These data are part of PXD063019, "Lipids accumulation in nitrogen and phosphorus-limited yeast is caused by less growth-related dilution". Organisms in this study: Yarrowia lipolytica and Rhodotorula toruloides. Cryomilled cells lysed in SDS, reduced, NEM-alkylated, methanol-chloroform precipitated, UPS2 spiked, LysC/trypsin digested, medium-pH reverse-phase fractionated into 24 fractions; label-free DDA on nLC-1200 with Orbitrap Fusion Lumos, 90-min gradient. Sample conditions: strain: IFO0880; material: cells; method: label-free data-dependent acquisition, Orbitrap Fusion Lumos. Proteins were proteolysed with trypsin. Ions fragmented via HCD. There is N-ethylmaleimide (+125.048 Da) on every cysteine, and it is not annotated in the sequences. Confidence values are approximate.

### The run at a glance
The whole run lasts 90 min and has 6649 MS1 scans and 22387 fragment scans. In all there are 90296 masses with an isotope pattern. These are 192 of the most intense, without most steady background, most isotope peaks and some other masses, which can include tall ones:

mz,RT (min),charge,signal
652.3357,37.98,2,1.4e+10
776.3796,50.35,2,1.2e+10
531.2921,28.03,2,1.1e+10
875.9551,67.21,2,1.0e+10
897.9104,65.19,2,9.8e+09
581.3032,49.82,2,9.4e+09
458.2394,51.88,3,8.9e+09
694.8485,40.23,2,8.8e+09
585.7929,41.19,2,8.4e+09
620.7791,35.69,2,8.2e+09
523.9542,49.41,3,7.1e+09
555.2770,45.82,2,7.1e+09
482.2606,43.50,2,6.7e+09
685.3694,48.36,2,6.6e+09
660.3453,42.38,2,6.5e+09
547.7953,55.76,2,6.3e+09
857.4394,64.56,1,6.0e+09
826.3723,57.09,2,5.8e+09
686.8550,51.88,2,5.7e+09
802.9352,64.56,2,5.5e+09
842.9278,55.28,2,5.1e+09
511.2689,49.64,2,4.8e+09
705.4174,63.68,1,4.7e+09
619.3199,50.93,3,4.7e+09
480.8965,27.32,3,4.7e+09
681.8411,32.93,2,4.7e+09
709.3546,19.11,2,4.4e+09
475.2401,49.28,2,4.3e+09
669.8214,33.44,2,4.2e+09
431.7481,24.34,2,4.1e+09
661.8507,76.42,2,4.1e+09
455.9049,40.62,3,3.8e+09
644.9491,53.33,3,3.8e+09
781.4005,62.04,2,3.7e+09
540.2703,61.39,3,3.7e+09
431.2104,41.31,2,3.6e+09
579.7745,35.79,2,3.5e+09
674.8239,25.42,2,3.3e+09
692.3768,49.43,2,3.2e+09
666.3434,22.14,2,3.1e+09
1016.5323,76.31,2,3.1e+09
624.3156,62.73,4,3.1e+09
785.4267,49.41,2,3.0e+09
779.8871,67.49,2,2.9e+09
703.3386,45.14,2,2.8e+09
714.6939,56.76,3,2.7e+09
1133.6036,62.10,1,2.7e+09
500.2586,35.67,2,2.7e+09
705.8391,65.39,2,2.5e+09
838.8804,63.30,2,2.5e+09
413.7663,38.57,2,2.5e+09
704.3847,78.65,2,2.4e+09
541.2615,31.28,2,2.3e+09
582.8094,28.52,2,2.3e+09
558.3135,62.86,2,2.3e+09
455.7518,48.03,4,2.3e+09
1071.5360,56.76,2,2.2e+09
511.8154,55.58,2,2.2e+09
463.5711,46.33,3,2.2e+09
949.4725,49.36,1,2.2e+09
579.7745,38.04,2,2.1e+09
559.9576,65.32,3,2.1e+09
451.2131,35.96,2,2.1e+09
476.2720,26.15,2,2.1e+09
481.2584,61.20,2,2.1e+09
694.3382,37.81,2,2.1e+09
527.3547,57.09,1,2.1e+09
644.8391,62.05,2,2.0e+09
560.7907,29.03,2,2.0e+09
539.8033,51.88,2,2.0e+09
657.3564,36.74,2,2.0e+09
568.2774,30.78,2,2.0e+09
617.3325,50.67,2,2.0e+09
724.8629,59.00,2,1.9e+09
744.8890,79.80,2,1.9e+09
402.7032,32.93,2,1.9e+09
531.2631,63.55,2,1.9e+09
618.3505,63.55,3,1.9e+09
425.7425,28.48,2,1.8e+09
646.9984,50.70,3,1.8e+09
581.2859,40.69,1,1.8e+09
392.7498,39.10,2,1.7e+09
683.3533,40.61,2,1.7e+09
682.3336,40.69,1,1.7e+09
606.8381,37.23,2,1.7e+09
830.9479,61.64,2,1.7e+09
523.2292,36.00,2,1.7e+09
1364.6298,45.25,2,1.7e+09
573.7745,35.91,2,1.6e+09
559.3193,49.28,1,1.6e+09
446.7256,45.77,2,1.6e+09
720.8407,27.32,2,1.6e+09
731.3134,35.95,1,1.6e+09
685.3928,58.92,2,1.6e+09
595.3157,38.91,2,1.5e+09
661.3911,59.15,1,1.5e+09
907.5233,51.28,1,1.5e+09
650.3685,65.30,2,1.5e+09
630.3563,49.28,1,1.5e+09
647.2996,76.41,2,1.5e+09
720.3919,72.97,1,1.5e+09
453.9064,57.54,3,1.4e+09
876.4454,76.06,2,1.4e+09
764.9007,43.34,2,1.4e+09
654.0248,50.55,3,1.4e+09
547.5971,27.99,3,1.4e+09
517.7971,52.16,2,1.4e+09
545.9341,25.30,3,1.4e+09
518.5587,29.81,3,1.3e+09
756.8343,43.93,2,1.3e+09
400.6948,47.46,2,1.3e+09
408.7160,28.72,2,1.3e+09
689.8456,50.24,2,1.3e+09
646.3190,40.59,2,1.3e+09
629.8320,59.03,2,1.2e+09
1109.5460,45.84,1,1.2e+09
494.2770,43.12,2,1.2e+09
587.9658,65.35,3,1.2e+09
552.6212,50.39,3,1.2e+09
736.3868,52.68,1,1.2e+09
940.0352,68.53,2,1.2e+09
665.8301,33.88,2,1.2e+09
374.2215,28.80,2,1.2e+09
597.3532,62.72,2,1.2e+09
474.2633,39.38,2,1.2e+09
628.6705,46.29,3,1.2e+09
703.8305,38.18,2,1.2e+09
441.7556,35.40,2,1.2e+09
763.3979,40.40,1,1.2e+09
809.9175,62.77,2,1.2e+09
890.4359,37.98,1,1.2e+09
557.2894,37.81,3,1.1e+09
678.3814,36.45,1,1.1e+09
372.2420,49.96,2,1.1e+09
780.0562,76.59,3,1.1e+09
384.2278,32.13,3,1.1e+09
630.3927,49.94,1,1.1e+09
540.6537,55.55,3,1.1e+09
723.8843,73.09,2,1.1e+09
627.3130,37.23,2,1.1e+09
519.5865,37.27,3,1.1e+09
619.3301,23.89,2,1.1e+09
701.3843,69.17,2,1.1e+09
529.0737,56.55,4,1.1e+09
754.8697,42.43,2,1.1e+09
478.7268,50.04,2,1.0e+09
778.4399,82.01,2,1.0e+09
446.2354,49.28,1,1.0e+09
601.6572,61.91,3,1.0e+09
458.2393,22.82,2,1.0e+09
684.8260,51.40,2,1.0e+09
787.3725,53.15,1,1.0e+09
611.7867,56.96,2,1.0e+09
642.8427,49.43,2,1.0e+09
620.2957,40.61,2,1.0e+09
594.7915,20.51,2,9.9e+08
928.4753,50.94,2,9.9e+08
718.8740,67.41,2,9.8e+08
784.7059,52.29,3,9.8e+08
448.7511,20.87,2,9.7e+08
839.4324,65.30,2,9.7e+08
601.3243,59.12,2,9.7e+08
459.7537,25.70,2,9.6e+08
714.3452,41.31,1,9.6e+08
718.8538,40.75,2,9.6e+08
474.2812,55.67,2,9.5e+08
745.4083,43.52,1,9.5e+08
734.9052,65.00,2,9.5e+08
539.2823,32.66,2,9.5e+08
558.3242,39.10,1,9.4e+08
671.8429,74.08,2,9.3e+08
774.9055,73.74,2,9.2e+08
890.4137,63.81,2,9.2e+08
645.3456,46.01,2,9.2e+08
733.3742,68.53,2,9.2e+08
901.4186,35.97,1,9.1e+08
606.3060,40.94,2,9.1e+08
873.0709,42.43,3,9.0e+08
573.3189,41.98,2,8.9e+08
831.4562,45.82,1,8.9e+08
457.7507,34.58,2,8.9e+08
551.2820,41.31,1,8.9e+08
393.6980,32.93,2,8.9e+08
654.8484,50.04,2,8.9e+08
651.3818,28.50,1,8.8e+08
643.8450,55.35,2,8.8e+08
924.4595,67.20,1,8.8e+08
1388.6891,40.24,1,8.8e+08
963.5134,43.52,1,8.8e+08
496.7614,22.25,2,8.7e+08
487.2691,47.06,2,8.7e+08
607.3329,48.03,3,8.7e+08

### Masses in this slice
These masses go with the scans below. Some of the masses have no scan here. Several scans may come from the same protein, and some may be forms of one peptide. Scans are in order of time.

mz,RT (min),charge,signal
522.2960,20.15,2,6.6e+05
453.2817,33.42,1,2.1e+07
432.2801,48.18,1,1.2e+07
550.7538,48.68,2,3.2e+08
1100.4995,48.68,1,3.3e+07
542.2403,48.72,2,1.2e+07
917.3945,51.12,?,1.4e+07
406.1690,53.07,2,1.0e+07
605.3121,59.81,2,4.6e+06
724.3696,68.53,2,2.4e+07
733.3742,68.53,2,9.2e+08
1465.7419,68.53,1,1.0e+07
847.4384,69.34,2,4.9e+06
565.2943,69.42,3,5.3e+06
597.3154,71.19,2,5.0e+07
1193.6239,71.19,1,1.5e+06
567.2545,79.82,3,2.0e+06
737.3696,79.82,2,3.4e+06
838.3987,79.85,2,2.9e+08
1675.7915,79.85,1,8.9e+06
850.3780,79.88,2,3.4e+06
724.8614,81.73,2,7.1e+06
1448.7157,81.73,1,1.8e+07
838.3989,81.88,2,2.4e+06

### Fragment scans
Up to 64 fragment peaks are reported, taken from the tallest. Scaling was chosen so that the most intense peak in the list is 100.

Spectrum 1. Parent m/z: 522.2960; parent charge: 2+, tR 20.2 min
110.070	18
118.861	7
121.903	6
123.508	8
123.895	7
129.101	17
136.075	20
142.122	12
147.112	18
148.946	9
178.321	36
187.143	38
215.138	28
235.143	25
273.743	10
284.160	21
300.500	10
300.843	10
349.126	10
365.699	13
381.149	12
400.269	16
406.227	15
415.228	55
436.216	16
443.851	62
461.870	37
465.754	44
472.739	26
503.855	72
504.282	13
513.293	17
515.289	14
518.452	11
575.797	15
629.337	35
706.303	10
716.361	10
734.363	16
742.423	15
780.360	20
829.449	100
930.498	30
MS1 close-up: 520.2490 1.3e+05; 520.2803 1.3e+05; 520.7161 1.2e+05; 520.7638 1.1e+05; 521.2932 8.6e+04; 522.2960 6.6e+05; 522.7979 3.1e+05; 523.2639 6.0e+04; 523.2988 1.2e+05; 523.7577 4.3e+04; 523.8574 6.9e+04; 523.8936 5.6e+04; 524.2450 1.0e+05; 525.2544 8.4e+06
Possible sequences:
- LTSLNDRPK, 99%
Fragment matches:
mz,ion
829.45,y7
415.23,y7++
465.75,y8++
187.14,a2
629.34,y5
930.50,y8
215.14,b2
284.16,b3-H2O
147.11,y1
513.29,precursor-H2O++
129.10,y1-H2O
400.27,y3
742.42,y6
406.23,y7-H2O++
515.29,y4

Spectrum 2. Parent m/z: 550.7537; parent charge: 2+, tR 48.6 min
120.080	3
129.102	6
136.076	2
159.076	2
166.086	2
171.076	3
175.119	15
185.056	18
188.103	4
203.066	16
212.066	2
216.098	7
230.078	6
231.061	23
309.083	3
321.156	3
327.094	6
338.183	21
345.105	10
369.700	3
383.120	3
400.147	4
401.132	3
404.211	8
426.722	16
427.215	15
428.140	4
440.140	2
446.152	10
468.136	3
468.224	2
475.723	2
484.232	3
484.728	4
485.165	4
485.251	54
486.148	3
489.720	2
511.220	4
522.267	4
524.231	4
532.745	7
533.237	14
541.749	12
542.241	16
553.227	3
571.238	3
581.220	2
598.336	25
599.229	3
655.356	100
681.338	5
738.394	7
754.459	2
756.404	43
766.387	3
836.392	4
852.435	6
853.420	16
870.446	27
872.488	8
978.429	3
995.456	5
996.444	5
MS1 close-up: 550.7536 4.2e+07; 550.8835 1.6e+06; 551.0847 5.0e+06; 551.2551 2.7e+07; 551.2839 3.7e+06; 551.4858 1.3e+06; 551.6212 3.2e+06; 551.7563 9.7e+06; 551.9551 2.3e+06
Possible sequences:
- DDNTGLFYR, 99%
Fragment matches:
mz,ion
655.36,y5
485.25,y3
756.40,y6
870.45,y7
598.34,y4
231.06,b2
338.18,y2
426.72,y7-H2O++
542.24,precursor-NH3++
203.07,a2
853.42,y7-NH3
175.12,y1
427.22,y7-NH3++
541.75,precursor-H2O++
446.15,b4
345.11,b3
738.39,y6-H2O
216.10,int(NT)
230.08,int(DN)
852.44,y7-H2O
327.09,b3-H2O
484.73,y8-NH3++
428.14,b4-H2O
188.10,int(NT-CO)
485.17,b5-H2O
599.23,b6-NH3
369.70,y6-H2O++
486.15,b5-NH3
484.23,y8-H2O++
321.16,y2-NH3
120.08,imm F
159.08,int(TG)
468.22,y3-NH3
136.08,imm Y

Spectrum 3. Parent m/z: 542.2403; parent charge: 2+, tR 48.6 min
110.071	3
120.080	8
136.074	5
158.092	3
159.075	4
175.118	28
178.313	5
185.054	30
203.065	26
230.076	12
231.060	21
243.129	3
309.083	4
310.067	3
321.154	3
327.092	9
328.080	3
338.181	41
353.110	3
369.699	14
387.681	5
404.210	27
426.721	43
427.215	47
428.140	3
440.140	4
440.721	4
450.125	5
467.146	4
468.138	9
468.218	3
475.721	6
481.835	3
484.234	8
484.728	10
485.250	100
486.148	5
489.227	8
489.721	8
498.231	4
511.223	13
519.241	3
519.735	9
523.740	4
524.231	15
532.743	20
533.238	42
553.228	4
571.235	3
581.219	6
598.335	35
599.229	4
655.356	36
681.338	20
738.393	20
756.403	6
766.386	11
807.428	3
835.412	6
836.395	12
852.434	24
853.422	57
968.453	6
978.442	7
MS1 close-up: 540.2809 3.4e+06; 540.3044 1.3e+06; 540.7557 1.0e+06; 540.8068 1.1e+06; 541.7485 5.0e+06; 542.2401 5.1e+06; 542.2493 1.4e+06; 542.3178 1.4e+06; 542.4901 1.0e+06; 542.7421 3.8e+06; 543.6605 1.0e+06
Compared with scan 2, this peptide measures about 17.03 Da lighter. The peaks in common include scan 2's b2, y1, y2, y3, y4, y5 and y6. Shifted by that mass: that scan's b3 to 328.08, y7 to 853.42.
Possible sequences:
- DDN(-17.03)TGLFYR, 90%
Fragment matches:
mz,ion
485.25,y3
853.42,y7
427.22,y7++
533.24,precursor-H2O++
338.18,y2
655.36,y5
598.34,y4
175.12,y1
203.07,a2
231.06,b2
738.39,y6-H2O
369.70,y6-H2O++
836.40,y7-NH3
484.73,y8++
468.14,b5-H2O
120.08,imm F
581.22,b6-H2O
756.40,y6
835.41,y7-H2O
968.45,y8
475.72,y8-H2O++
136.07,imm Y
486.15,b5
159.08,int(TG)
599.23,b6
321.15,y2-NH3
571.24,a6
310.07,b3-H2O
158.09,y1-NH3
328.08,b3
468.22,y3-NH3

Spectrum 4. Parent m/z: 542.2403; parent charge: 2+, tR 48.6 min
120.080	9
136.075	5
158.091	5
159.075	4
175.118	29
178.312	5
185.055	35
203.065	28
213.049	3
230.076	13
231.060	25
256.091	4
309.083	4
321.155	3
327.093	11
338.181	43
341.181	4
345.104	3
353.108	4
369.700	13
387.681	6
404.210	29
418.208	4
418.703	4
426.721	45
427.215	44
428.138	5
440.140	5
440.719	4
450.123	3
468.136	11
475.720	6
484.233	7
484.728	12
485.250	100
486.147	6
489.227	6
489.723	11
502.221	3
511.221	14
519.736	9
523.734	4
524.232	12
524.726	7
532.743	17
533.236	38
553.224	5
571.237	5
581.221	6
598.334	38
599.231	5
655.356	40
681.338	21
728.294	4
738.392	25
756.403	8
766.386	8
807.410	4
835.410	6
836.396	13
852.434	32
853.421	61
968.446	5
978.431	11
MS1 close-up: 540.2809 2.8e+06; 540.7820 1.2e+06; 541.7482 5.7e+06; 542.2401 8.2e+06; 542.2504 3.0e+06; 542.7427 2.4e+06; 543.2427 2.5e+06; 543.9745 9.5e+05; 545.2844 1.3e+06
Same precursor as scan 3 and at about the same time. Recurring here: that scan's y3, y4, y5, y6, y7, y7++, y8 and y8++.
Possible sequences:
- DDN(-17.03)TGLFYR, 75%
Fragment matches:
mz,ion
485.25,y3
853.42,y7
427.22,y7++
338.18,y2
655.36,y5
598.33,y4
533.24,precursor-H2O++
175.12,y1
203.07,a2
231.06,b2
738.39,y6-H2O
369.70,y6-H2O++
836.40,y7-NH3
484.73,y8++
468.14,b5-H2O
120.08,imm F
756.40,y6
475.72,y8-H2O++
835.41,y7-H2O
581.22,b6-H2O
486.15,b5
158.09,y1-NH3
599.23,b6
968.45,y8
571.24,a6
136.08,imm Y
418.70,y7-NH3++
256.09,int(N(-17.03)TG)
418.21,y7-H2O++
159.08,int(TG)
728.29,b7-H2O
321.16,y2-NH3
213.05,b2-H2O

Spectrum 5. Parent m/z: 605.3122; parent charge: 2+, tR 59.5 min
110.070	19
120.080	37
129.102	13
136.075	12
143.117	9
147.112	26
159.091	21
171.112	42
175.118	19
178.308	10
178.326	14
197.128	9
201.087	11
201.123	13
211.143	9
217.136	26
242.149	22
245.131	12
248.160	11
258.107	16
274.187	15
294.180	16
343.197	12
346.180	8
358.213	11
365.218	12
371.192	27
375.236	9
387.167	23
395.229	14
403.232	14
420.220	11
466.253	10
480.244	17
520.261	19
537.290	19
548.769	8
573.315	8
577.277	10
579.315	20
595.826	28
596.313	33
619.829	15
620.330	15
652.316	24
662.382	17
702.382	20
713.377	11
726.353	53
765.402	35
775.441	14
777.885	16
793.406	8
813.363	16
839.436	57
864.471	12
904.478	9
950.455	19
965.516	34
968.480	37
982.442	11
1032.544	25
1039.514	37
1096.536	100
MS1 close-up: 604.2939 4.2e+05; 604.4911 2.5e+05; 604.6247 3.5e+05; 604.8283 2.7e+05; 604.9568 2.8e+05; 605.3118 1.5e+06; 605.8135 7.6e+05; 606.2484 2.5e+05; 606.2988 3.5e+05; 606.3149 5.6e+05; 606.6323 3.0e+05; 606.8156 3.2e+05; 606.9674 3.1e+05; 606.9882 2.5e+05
Possible sequences:
- IGAEIM(+15.99)VDAFK, 99%
Fragment matches:
mz,ion
1096.54,y10
839.44,y7
726.35,y6
171.11,b2
120.08,imm F
968.48,y8
1039.51,y9
596.31,precursor-H2O++
371.19,b4
147.11,y1
242.15,b3
579.32,y5
950.46,y8-H2O
520.26,y9++
480.24,y4
258.11,int(GAE)
294.18,y2
129.10,y1-H2O
365.22,y3
343.20,a4
420.22,y7++
201.09,int(AE)
143.12,a2
904.48,y8-CH4SO
573.32,precursor-CH4SO++
548.77,y10++

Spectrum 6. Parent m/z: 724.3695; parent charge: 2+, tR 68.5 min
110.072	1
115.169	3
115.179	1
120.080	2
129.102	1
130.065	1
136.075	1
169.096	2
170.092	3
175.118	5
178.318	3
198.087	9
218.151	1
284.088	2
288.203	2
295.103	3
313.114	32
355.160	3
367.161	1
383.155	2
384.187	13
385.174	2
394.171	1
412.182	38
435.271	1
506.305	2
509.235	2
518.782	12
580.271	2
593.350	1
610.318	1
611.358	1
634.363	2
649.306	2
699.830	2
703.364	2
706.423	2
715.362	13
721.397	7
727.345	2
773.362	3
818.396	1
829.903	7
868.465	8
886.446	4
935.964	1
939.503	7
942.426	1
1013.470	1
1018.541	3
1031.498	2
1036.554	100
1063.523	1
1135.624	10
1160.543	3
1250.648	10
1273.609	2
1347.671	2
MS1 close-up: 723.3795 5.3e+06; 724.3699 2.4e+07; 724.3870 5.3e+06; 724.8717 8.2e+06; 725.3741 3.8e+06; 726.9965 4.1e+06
Possible sequences:
- QS(-18.01)DVPAFSQAFIR, 85%
Fragment matches:
mz,ion
1036.55,y9
412.18,b4
313.11,b3
384.19,a4
715.36,precursor-H2O++
518.78,y9++
1250.65,y11
1135.62,y10
198.09,b2
868.47,y7
939.50,y8
721.40,y6
175.12,y1
170.09,a2
1160.54,b11
1018.54,y9-H2O
295.10,b3-H2O
580.27,b6
1273.61,b12
509.24,b5
727.35,b7
169.10,int(PA)
506.31,y4
120.08,imm F
288.20,y2
634.36,y5
394.17,b4-H2O
942.43,b9
435.27,y3
1013.47,b10

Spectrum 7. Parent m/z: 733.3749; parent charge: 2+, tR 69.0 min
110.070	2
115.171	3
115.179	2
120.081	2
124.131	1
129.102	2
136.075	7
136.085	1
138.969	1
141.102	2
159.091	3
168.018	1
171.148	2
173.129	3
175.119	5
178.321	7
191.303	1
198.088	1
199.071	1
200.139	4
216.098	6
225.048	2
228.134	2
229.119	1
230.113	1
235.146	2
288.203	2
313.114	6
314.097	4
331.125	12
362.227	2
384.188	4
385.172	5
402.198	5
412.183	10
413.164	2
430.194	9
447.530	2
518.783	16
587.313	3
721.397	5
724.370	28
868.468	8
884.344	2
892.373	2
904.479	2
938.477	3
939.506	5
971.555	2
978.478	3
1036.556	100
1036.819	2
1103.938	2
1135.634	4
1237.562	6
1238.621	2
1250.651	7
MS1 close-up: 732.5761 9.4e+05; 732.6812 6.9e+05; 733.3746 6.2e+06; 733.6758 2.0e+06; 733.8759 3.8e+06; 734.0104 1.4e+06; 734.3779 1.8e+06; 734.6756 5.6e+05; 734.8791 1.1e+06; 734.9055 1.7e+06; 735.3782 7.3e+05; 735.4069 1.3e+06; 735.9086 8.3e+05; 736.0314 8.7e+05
Compared with scan 6, this peptide measures about 18.01 Da heavier. Shared peaks include that scan's y2, y6, y7, y8, y9, y9++, y10 and y11. Moved by the same mass: that scan's b2 to 216.10, b3 to 331.13, b4 to 430.19.
Possible sequences:
- QSDVPAFSQAFIR, 99%
Fragment matches:
mz,ion
1036.56,y9
724.37,precursor-H2O++
518.78,y9++
331.13,b3
412.18,b4-H2O
430.19,b4
868.47,y7
1250.65,y11
216.10,b2
313.11,b3-H2O
721.40,y6
175.12,y1
939.51,y8
402.20,a4
314.10,b3-NH3
1135.63,y10
288.20,y2
413.16,b4-NH3
120.08,imm F
199.07,b2-NH3
198.09,b2-H2O

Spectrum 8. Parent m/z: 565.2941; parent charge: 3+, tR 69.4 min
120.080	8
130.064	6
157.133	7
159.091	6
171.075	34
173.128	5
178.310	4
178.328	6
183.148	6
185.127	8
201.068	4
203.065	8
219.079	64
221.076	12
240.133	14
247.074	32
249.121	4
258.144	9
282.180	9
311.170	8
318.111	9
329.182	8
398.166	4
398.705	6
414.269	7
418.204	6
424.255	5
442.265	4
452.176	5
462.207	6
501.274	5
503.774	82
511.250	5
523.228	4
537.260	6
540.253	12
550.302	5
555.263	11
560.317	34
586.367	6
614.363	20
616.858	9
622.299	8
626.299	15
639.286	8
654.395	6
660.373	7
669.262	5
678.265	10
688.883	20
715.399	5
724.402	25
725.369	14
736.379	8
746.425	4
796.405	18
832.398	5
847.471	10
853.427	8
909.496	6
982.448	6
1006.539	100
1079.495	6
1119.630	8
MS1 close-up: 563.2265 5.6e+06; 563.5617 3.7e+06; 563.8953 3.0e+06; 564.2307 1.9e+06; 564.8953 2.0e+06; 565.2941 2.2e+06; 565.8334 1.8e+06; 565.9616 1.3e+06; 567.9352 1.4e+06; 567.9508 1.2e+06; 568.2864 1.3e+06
Possible sequences:
- DMAGSILPIAVAHGEGR, 99%
Fragment matches:
mz,ion
1006.54,y10
503.77,y10++
219.08,a2
560.32,y11++
247.07,b2
724.40,y15++
688.88,y14++
796.41,y8
626.30,y6
240.13,int(GSI-H2O)
725.37,y7
555.26,y5
318.11,b3
282.18,int(PIA)
258.14,int(GSI)
616.86,y12++
1119.63,y11
329.18,int(AGSI)
185.13,int(IA)
660.37,y13++
157.13,int(IA-CO)
418.20,y4
909.50,y9
398.71,y8++
715.40,y15-H2O++

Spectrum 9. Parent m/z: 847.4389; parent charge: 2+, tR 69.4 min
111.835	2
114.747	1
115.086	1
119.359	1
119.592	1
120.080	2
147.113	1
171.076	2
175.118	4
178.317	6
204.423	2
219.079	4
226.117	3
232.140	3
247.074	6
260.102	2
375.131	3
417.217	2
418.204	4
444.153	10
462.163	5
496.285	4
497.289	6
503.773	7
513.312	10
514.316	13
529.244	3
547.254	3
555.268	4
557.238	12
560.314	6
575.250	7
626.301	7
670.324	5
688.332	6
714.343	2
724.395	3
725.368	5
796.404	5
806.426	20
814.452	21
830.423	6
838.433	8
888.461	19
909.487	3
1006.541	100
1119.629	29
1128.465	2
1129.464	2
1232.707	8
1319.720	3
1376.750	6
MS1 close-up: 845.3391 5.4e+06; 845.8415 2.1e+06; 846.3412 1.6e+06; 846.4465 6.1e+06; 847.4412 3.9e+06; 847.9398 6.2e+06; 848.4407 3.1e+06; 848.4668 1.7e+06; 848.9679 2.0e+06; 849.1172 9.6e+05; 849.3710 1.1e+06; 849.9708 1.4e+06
The same neutral mass as scan 8, in a different charge state and at about the same time. Recurring here: that scan's y7, y8, y9, y10, y10++, y11, y11++ and y15++.
Possible sequences:
- DMAGSILPIAVAHGEGR, 99%
Fragment matches:
mz,ion
1006.54,y10
1119.63,y11
557.24,b6-H2O
444.15,b5-H2O
1232.71,y12
838.43,precursor-H2O++
626.30,y6
503.77,y10++
575.25,b6
560.31,y11++
1376.75,y14
247.07,b2
688.33,b7
725.37,y7
670.32,b7-H2O
796.40,y8
462.16,b5
175.12,y1
219.08,a2
555.27,y5
418.20,y4
547.25,a6
232.14,y2
375.13,b4
909.49,y9
724.40,y15++

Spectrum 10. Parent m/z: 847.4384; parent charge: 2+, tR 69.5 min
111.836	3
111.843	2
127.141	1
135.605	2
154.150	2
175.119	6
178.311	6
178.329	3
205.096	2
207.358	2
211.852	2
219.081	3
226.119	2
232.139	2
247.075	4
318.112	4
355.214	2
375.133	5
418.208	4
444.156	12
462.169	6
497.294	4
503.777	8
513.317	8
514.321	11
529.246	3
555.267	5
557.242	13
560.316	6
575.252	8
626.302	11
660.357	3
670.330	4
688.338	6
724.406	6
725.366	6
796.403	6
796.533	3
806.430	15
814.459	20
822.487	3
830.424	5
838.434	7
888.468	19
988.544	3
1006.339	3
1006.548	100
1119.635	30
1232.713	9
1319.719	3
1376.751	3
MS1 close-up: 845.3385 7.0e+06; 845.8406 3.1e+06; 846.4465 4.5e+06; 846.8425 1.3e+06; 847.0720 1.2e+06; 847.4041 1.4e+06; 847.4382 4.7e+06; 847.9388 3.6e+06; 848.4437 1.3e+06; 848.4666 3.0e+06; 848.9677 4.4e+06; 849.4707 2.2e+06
The same precursor as scan 9 and at about the same time. Shared peaks include that scan's y8, y10, y10++, y11, y11++, y12, y14 and y15++.
Possible sequences:
- DMAGSILPIAVAHGEGR, 99%
Fragment matches:
mz,ion
1006.55,y10
1119.64,y11
557.24,b6-H2O
444.16,b5-H2O
626.30,y6
1232.71,y12
503.78,y10++
575.25,b6
838.43,precursor-H2O++
688.34,b7
725.37,y7
796.40,y8
462.17,b5
560.32,y11++
724.41,y15++
175.12,y1
375.13,b4
555.27,y5
418.21,y4
670.33,b7-H2O
318.11,b3
247.08,b2
1376.75,y14
1319.72,y13
219.08,a2
988.54,y10-H2O
232.14,y2

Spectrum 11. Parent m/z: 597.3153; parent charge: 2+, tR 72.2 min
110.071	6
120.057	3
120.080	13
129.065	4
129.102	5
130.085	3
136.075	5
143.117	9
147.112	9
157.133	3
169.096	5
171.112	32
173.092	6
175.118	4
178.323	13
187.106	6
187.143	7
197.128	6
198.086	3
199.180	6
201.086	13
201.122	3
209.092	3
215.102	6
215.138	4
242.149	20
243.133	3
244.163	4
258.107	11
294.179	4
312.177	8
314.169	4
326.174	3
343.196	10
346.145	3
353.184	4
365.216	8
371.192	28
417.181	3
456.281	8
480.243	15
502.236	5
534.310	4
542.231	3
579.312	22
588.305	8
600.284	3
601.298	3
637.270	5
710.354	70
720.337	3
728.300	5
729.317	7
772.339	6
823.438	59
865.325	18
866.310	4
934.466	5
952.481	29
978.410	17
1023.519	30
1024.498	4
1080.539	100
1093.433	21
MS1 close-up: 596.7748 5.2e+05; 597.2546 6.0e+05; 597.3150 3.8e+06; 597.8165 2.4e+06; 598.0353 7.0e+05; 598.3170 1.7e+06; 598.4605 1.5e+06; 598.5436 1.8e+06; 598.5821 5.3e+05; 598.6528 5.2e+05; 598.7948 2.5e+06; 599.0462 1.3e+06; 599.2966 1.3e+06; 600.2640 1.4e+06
Against scan 5, the neutral mass is about 15.99 Da lighter. Shared peaks include that scan's b2, b3, b4, y1, y2, y3, y4 and y5. Shifted by that mass: scan 5's y6 to 710.35, y7 to 823.44, y8 to 952.48, y9 to 1023.52, y10 to 1080.54.
Possible sequences:
- IGAEIMVDAFK, 99%
Fragment matches:
mz,ion
1080.54,y10
710.35,y6
823.44,y7
171.11,b2
1023.52,y9
952.48,y8
371.19,b4
579.31,y5
242.15,b3
480.24,y4
201.09,int(AE)
120.08,imm F
258.11,int(GAE)
343.20,a4
147.11,y1
143.12,a2
365.22,y3
588.31,precursor-H2O++
187.11,int(VD-CO)
215.10,int(VD)
173.09,int(AE-CO)
934.47,y8-H2O
129.10,y1-H2O
129.07,int(GA)
215.14,int(EI-CO)
294.18,y2
353.18,b4-H2O
314.17,int(AEI)
417.18,int(MVDA)
346.15,int(MVD)
243.13,int(EI)
130.09,y1-NH3

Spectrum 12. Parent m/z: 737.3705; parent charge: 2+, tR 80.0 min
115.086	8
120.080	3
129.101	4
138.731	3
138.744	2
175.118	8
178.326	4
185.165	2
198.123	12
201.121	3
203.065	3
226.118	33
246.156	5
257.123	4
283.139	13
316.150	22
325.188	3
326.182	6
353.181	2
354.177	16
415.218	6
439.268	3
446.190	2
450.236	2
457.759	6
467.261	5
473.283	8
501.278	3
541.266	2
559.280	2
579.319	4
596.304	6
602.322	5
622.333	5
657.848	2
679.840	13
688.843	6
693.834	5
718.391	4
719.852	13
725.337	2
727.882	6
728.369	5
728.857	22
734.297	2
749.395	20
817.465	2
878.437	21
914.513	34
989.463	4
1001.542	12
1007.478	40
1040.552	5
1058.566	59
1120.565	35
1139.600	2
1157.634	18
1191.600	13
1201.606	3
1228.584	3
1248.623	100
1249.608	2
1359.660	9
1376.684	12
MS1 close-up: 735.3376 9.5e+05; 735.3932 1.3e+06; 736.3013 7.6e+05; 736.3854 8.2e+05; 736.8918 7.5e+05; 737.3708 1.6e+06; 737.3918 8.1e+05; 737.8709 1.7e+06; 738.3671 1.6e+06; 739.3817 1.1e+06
Possible sequences:
- PQGALEEFENIAR, 99%
Fragment matches:
mz,ion
1248.62,y11
1007.48,y8
1120.57,y9
226.12,b2
728.86,precursor-NH3++
878.44,y7
749.40,y6
354.18,b4
1191.60,y10
283.14,b3
679.84,y12-H2O++
198.12,a2
1376.68,y12
1359.66,y12-NH3
473.28,y4
175.12,y1
596.30,b6
688.84,y12++
326.18,a4
467.26,b5
602.32,y5
728.37,precursor-H2O++
246.16,y2
989.46,y8-H2O
257.12,int(QGA)
1228.58,b11
439.27,a5
120.08,imm F
450.24,b5-NH3

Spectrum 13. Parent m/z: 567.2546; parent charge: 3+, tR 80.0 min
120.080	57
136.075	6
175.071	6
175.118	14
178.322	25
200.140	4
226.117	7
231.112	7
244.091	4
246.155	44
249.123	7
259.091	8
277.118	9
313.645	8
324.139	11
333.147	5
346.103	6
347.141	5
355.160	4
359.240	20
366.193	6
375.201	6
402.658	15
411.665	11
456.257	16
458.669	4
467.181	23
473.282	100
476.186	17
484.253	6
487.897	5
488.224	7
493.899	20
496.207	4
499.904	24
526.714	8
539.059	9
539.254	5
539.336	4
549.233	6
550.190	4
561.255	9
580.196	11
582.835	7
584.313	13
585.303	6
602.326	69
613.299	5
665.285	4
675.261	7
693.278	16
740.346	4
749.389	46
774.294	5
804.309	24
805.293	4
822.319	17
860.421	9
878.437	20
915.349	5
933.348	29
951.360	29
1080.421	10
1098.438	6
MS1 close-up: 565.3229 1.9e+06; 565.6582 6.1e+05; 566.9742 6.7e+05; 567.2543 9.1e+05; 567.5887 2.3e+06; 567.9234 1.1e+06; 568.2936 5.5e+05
Against scan 12, the neutral mass is about 226.02 Da heavier. The two peak together, so the shorter may have broken off the longer in the ion source. The peaks in common include that scan's y1, y2, y4, y5, y6 and y7. Moved by the same mass: scan 12's b4 to 580.20 (b6 here), b5 to 693.28 (b7 here), b6 to 822.32 (b8 here).
Possible sequences:
- DSPQGALEEFENIAR with an aluminium ion in place of three protons (+23.958 Da) (unlocalised), 90%
Fragment matches:
mz,ion
473.28,y4
602.33,y5
120.08,imm F
749.39,y6
246.16,y2
933.35,b9-H2O
951.36,b9
804.31,b8-H2O
359.24,y3
878.44,y7
822.32,b8
693.28,b7
456.26,y4-NH3
175.12,y1
584.31,y5-H2O
580.20,b6
1080.42,b10-H2O
860.42,y7-H2O
561.26,precursor-H2O+++
277.12,int(EF)
259.09,int(EE)
249.12,int(EF-CO)
675.26,b7-H2O
226.12,int(PQ)
1098.44,b10
585.30,y5-NH3
375.20,y6++
366.19,y6-H2O++
665.29,a7
805.29,b8-NH3
244.09,int(EN)

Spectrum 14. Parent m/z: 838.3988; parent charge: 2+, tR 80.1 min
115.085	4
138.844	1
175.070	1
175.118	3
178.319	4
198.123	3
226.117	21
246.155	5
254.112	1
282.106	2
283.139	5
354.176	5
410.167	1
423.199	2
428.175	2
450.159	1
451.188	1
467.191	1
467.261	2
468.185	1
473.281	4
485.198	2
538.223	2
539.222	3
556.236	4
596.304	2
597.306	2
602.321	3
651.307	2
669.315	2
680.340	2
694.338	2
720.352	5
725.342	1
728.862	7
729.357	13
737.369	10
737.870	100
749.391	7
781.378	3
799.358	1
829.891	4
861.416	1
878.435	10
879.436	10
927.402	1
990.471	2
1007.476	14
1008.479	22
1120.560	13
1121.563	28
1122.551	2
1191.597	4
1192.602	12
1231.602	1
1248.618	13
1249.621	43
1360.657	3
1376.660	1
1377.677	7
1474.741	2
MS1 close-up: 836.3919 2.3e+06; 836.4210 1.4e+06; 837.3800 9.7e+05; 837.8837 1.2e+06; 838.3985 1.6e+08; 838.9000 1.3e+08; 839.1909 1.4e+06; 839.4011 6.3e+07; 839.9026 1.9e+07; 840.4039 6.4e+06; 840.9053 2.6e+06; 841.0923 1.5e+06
Compared with scan 13, the neutral mass is about 23.96 Da lighter. Recurring here: scan 13's y1, y2, y4, y5, y6 and y7. Moved by the same mass: that scan's b6 to 556.24, b7 to 669.32, b9 to 927.40.
Possible sequences:
- DSPQGALEEFENIAR, 99%
Fragment matches:
mz,ion
1007.48,y8
1120.56,y9
1248.62,y11
879.44,y7 isotope
737.37,y13++
878.44,y7
749.39,y6
246.16,y2
354.18,int(PQGA)
283.14,int(PQG)
556.24,b6
473.28,y4
1191.60,y10
829.89,precursor-NH3++
175.12,y1
602.32,y5
538.22,b6-H2O
485.20,b5
669.32,b7
428.18,b4
467.26,int(PQGAL)
282.11,b3-H2O
596.30,y10++
651.31,b7-H2O
861.42,y7-NH3
467.19,b5-H2O
1231.60,y11-NH3
410.17,b4-H2O
175.07,a2
927.40,b9

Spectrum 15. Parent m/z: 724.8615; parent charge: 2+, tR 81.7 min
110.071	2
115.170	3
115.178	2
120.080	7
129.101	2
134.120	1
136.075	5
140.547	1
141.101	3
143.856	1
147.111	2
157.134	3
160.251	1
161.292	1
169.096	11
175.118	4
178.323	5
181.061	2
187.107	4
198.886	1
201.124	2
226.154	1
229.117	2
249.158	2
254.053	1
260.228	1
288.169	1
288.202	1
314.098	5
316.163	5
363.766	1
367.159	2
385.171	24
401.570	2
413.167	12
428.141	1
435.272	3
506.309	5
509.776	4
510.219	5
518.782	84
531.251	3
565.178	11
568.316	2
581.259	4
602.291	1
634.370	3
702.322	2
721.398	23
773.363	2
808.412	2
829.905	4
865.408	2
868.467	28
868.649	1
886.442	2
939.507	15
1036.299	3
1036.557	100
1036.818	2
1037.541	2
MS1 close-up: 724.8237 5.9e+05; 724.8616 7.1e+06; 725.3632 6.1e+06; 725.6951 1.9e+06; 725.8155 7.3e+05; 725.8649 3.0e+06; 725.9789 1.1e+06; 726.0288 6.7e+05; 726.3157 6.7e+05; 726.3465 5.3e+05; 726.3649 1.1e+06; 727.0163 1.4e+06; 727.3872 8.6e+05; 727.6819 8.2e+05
Against scan 7, this peptide measures about 17.03 Da lighter. Recurring here: that scan's y1, y2, y6, y7, y8, y9 and y9++. Shifted by that mass: scan 7's b3 to 314.10, b4 to 413.17.
Possible sequences:
- (-17.03)-QSDVPAFSQAFIR, 99%
Fragment matches:
mz,ion
1036.56,y9
518.78,y9++
868.47,y7
385.17,a4
721.40,y6
939.51,y8
413.17,b4
169.10,int(PA)
120.08,imm F
314.10,b3
506.31,y4
510.22,b5
316.16,int(PAF)
175.12,y1
581.26,b6
509.78,y9-H2O++
141.10,int(PA-CO)
634.37,y5
435.27,y3
181.06,b2-H2O
568.32,y10++
602.29,int(PAFSQA)
288.20,y2

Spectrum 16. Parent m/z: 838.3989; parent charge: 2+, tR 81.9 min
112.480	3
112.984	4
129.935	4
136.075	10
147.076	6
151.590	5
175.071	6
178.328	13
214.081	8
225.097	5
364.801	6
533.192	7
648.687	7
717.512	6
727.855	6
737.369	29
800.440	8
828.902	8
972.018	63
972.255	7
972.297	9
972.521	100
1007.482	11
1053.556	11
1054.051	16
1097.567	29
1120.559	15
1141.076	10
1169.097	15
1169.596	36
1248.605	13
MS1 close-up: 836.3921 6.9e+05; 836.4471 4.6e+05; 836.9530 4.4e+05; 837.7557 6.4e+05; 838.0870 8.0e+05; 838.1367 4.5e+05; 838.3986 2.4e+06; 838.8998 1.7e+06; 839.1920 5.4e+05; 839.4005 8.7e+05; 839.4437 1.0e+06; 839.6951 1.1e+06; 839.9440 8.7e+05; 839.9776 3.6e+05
The same precursor as scan 14, but 2 min later. Recurring here: that scan's y8, y9, y11 and y13++.
Possible sequences:
- DSPQGALEEFENIAR, 90%
Fragment matches:
mz,ion
737.37,y13++
1120.56,y9
1248.61,y11
1007.48,y8
175.07,a2

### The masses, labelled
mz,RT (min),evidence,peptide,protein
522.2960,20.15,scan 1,LTSLNDRPK,Phosphoribosylformylglycinamidine synthase (A0A0K3CGM3)
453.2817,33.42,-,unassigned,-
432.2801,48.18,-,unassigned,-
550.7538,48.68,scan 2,DDNTGLFYR,Phosphoribosylformylglycinamidine synthase (A0A0K3CGM3)
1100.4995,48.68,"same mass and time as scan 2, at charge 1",DDNTGLFYR,Phosphoribosylformylglycinamidine synthase (A0A0K3CGM3)
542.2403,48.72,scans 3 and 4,DDN(-17.03)TGLFYR,Phosphoribosylformylglycinamidine synthase (A0A0K3CGM3)
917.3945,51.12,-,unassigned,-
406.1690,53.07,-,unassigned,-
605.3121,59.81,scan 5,IGAEIM(+15.99)VDAFK,Phosphoribosylformylglycinamidine synthase (A0A0K3CGM3)
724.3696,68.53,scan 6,QS(-18.01)DVPAFSQAFIR,Phosphoribosylformylglycinamidine synthase (A0A0K3CGM3)
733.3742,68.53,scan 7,QSDVPAFSQAFIR,Phosphoribosylformylglycinamidine synthase (A0A0K3CGM3)
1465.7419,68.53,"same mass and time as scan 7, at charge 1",QSDVPAFSQAFIR,Phosphoribosylformylglycinamidine synthase (A0A0K3CGM3)
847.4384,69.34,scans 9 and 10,DMAGSILPIAVAHGEGR,Phosphoribosylformylglycinamidine synthase (A0A0K3CGM3)
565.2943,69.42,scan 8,DMAGSILPIAVAHGEGR,Phosphoribosylformylglycinamidine synthase (A0A0K3CGM3)
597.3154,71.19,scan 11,IGAEIMVDAFK,Phosphoribosylformylglycinamidine synthase (A0A0K3CGM3)
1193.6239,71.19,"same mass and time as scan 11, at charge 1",IGAEIMVDAFK,Phosphoribosylformylglycinamidine synthase (A0A0K3CGM3)
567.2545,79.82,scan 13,DSPQGALEEFENIAR with an aluminium ion in place of three protons (+23.958 Da); the site is not settled,Phosphoribosylformylglycinamidine synthase (A0A0K3CGM3)
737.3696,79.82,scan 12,PQGALEEFENIAR,Phosphoribosylformylglycinamidine synthase (A0A0K3CGM3)
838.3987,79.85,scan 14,DSPQGALEEFENIAR,Phosphoribosylformylglycinamidine synthase (A0A0K3CGM3)
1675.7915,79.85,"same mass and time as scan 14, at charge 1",DSPQGALEEFENIAR,Phosphoribosylformylglycinamidine synthase (A0A0K3CGM3)
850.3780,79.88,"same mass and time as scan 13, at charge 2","DSPQGALEEFENIAR plus an aluminium ion in place of three protons (+23.958 Da), site not determined",Phosphoribosylformylglycinamidine synthase (A0A0K3CGM3)
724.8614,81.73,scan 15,(-17.03)-QSDVPAFSQAFIR,Phosphoribosylformylglycinamidine synthase (A0A0K3CGM3)
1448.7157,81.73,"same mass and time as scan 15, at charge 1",(-17.03)-QSDVPAFSQAFIR,Phosphoribosylformylglycinamidine synthase (A0A0K3CGM3)
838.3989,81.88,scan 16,DSPQGALEEFENIAR,Phosphoribosylformylglycinamidine synthase (A0A0K3CGM3)

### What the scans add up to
- Scans 1, 2, 3, 5, 6, 7, 8, 9, 10, 11, 12, 13, 14, 15 and 16: 7 peptides of Phosphoribosylformylglycinamidine synthase (FGENESH: predicted gene_6.483, A0A0K3CGM3). These scans cover residues 961-971, 993-1005, 1061-1084, 1101-1109 and 1257-1273 of its 1370 residues. Scan 4 may belong here too.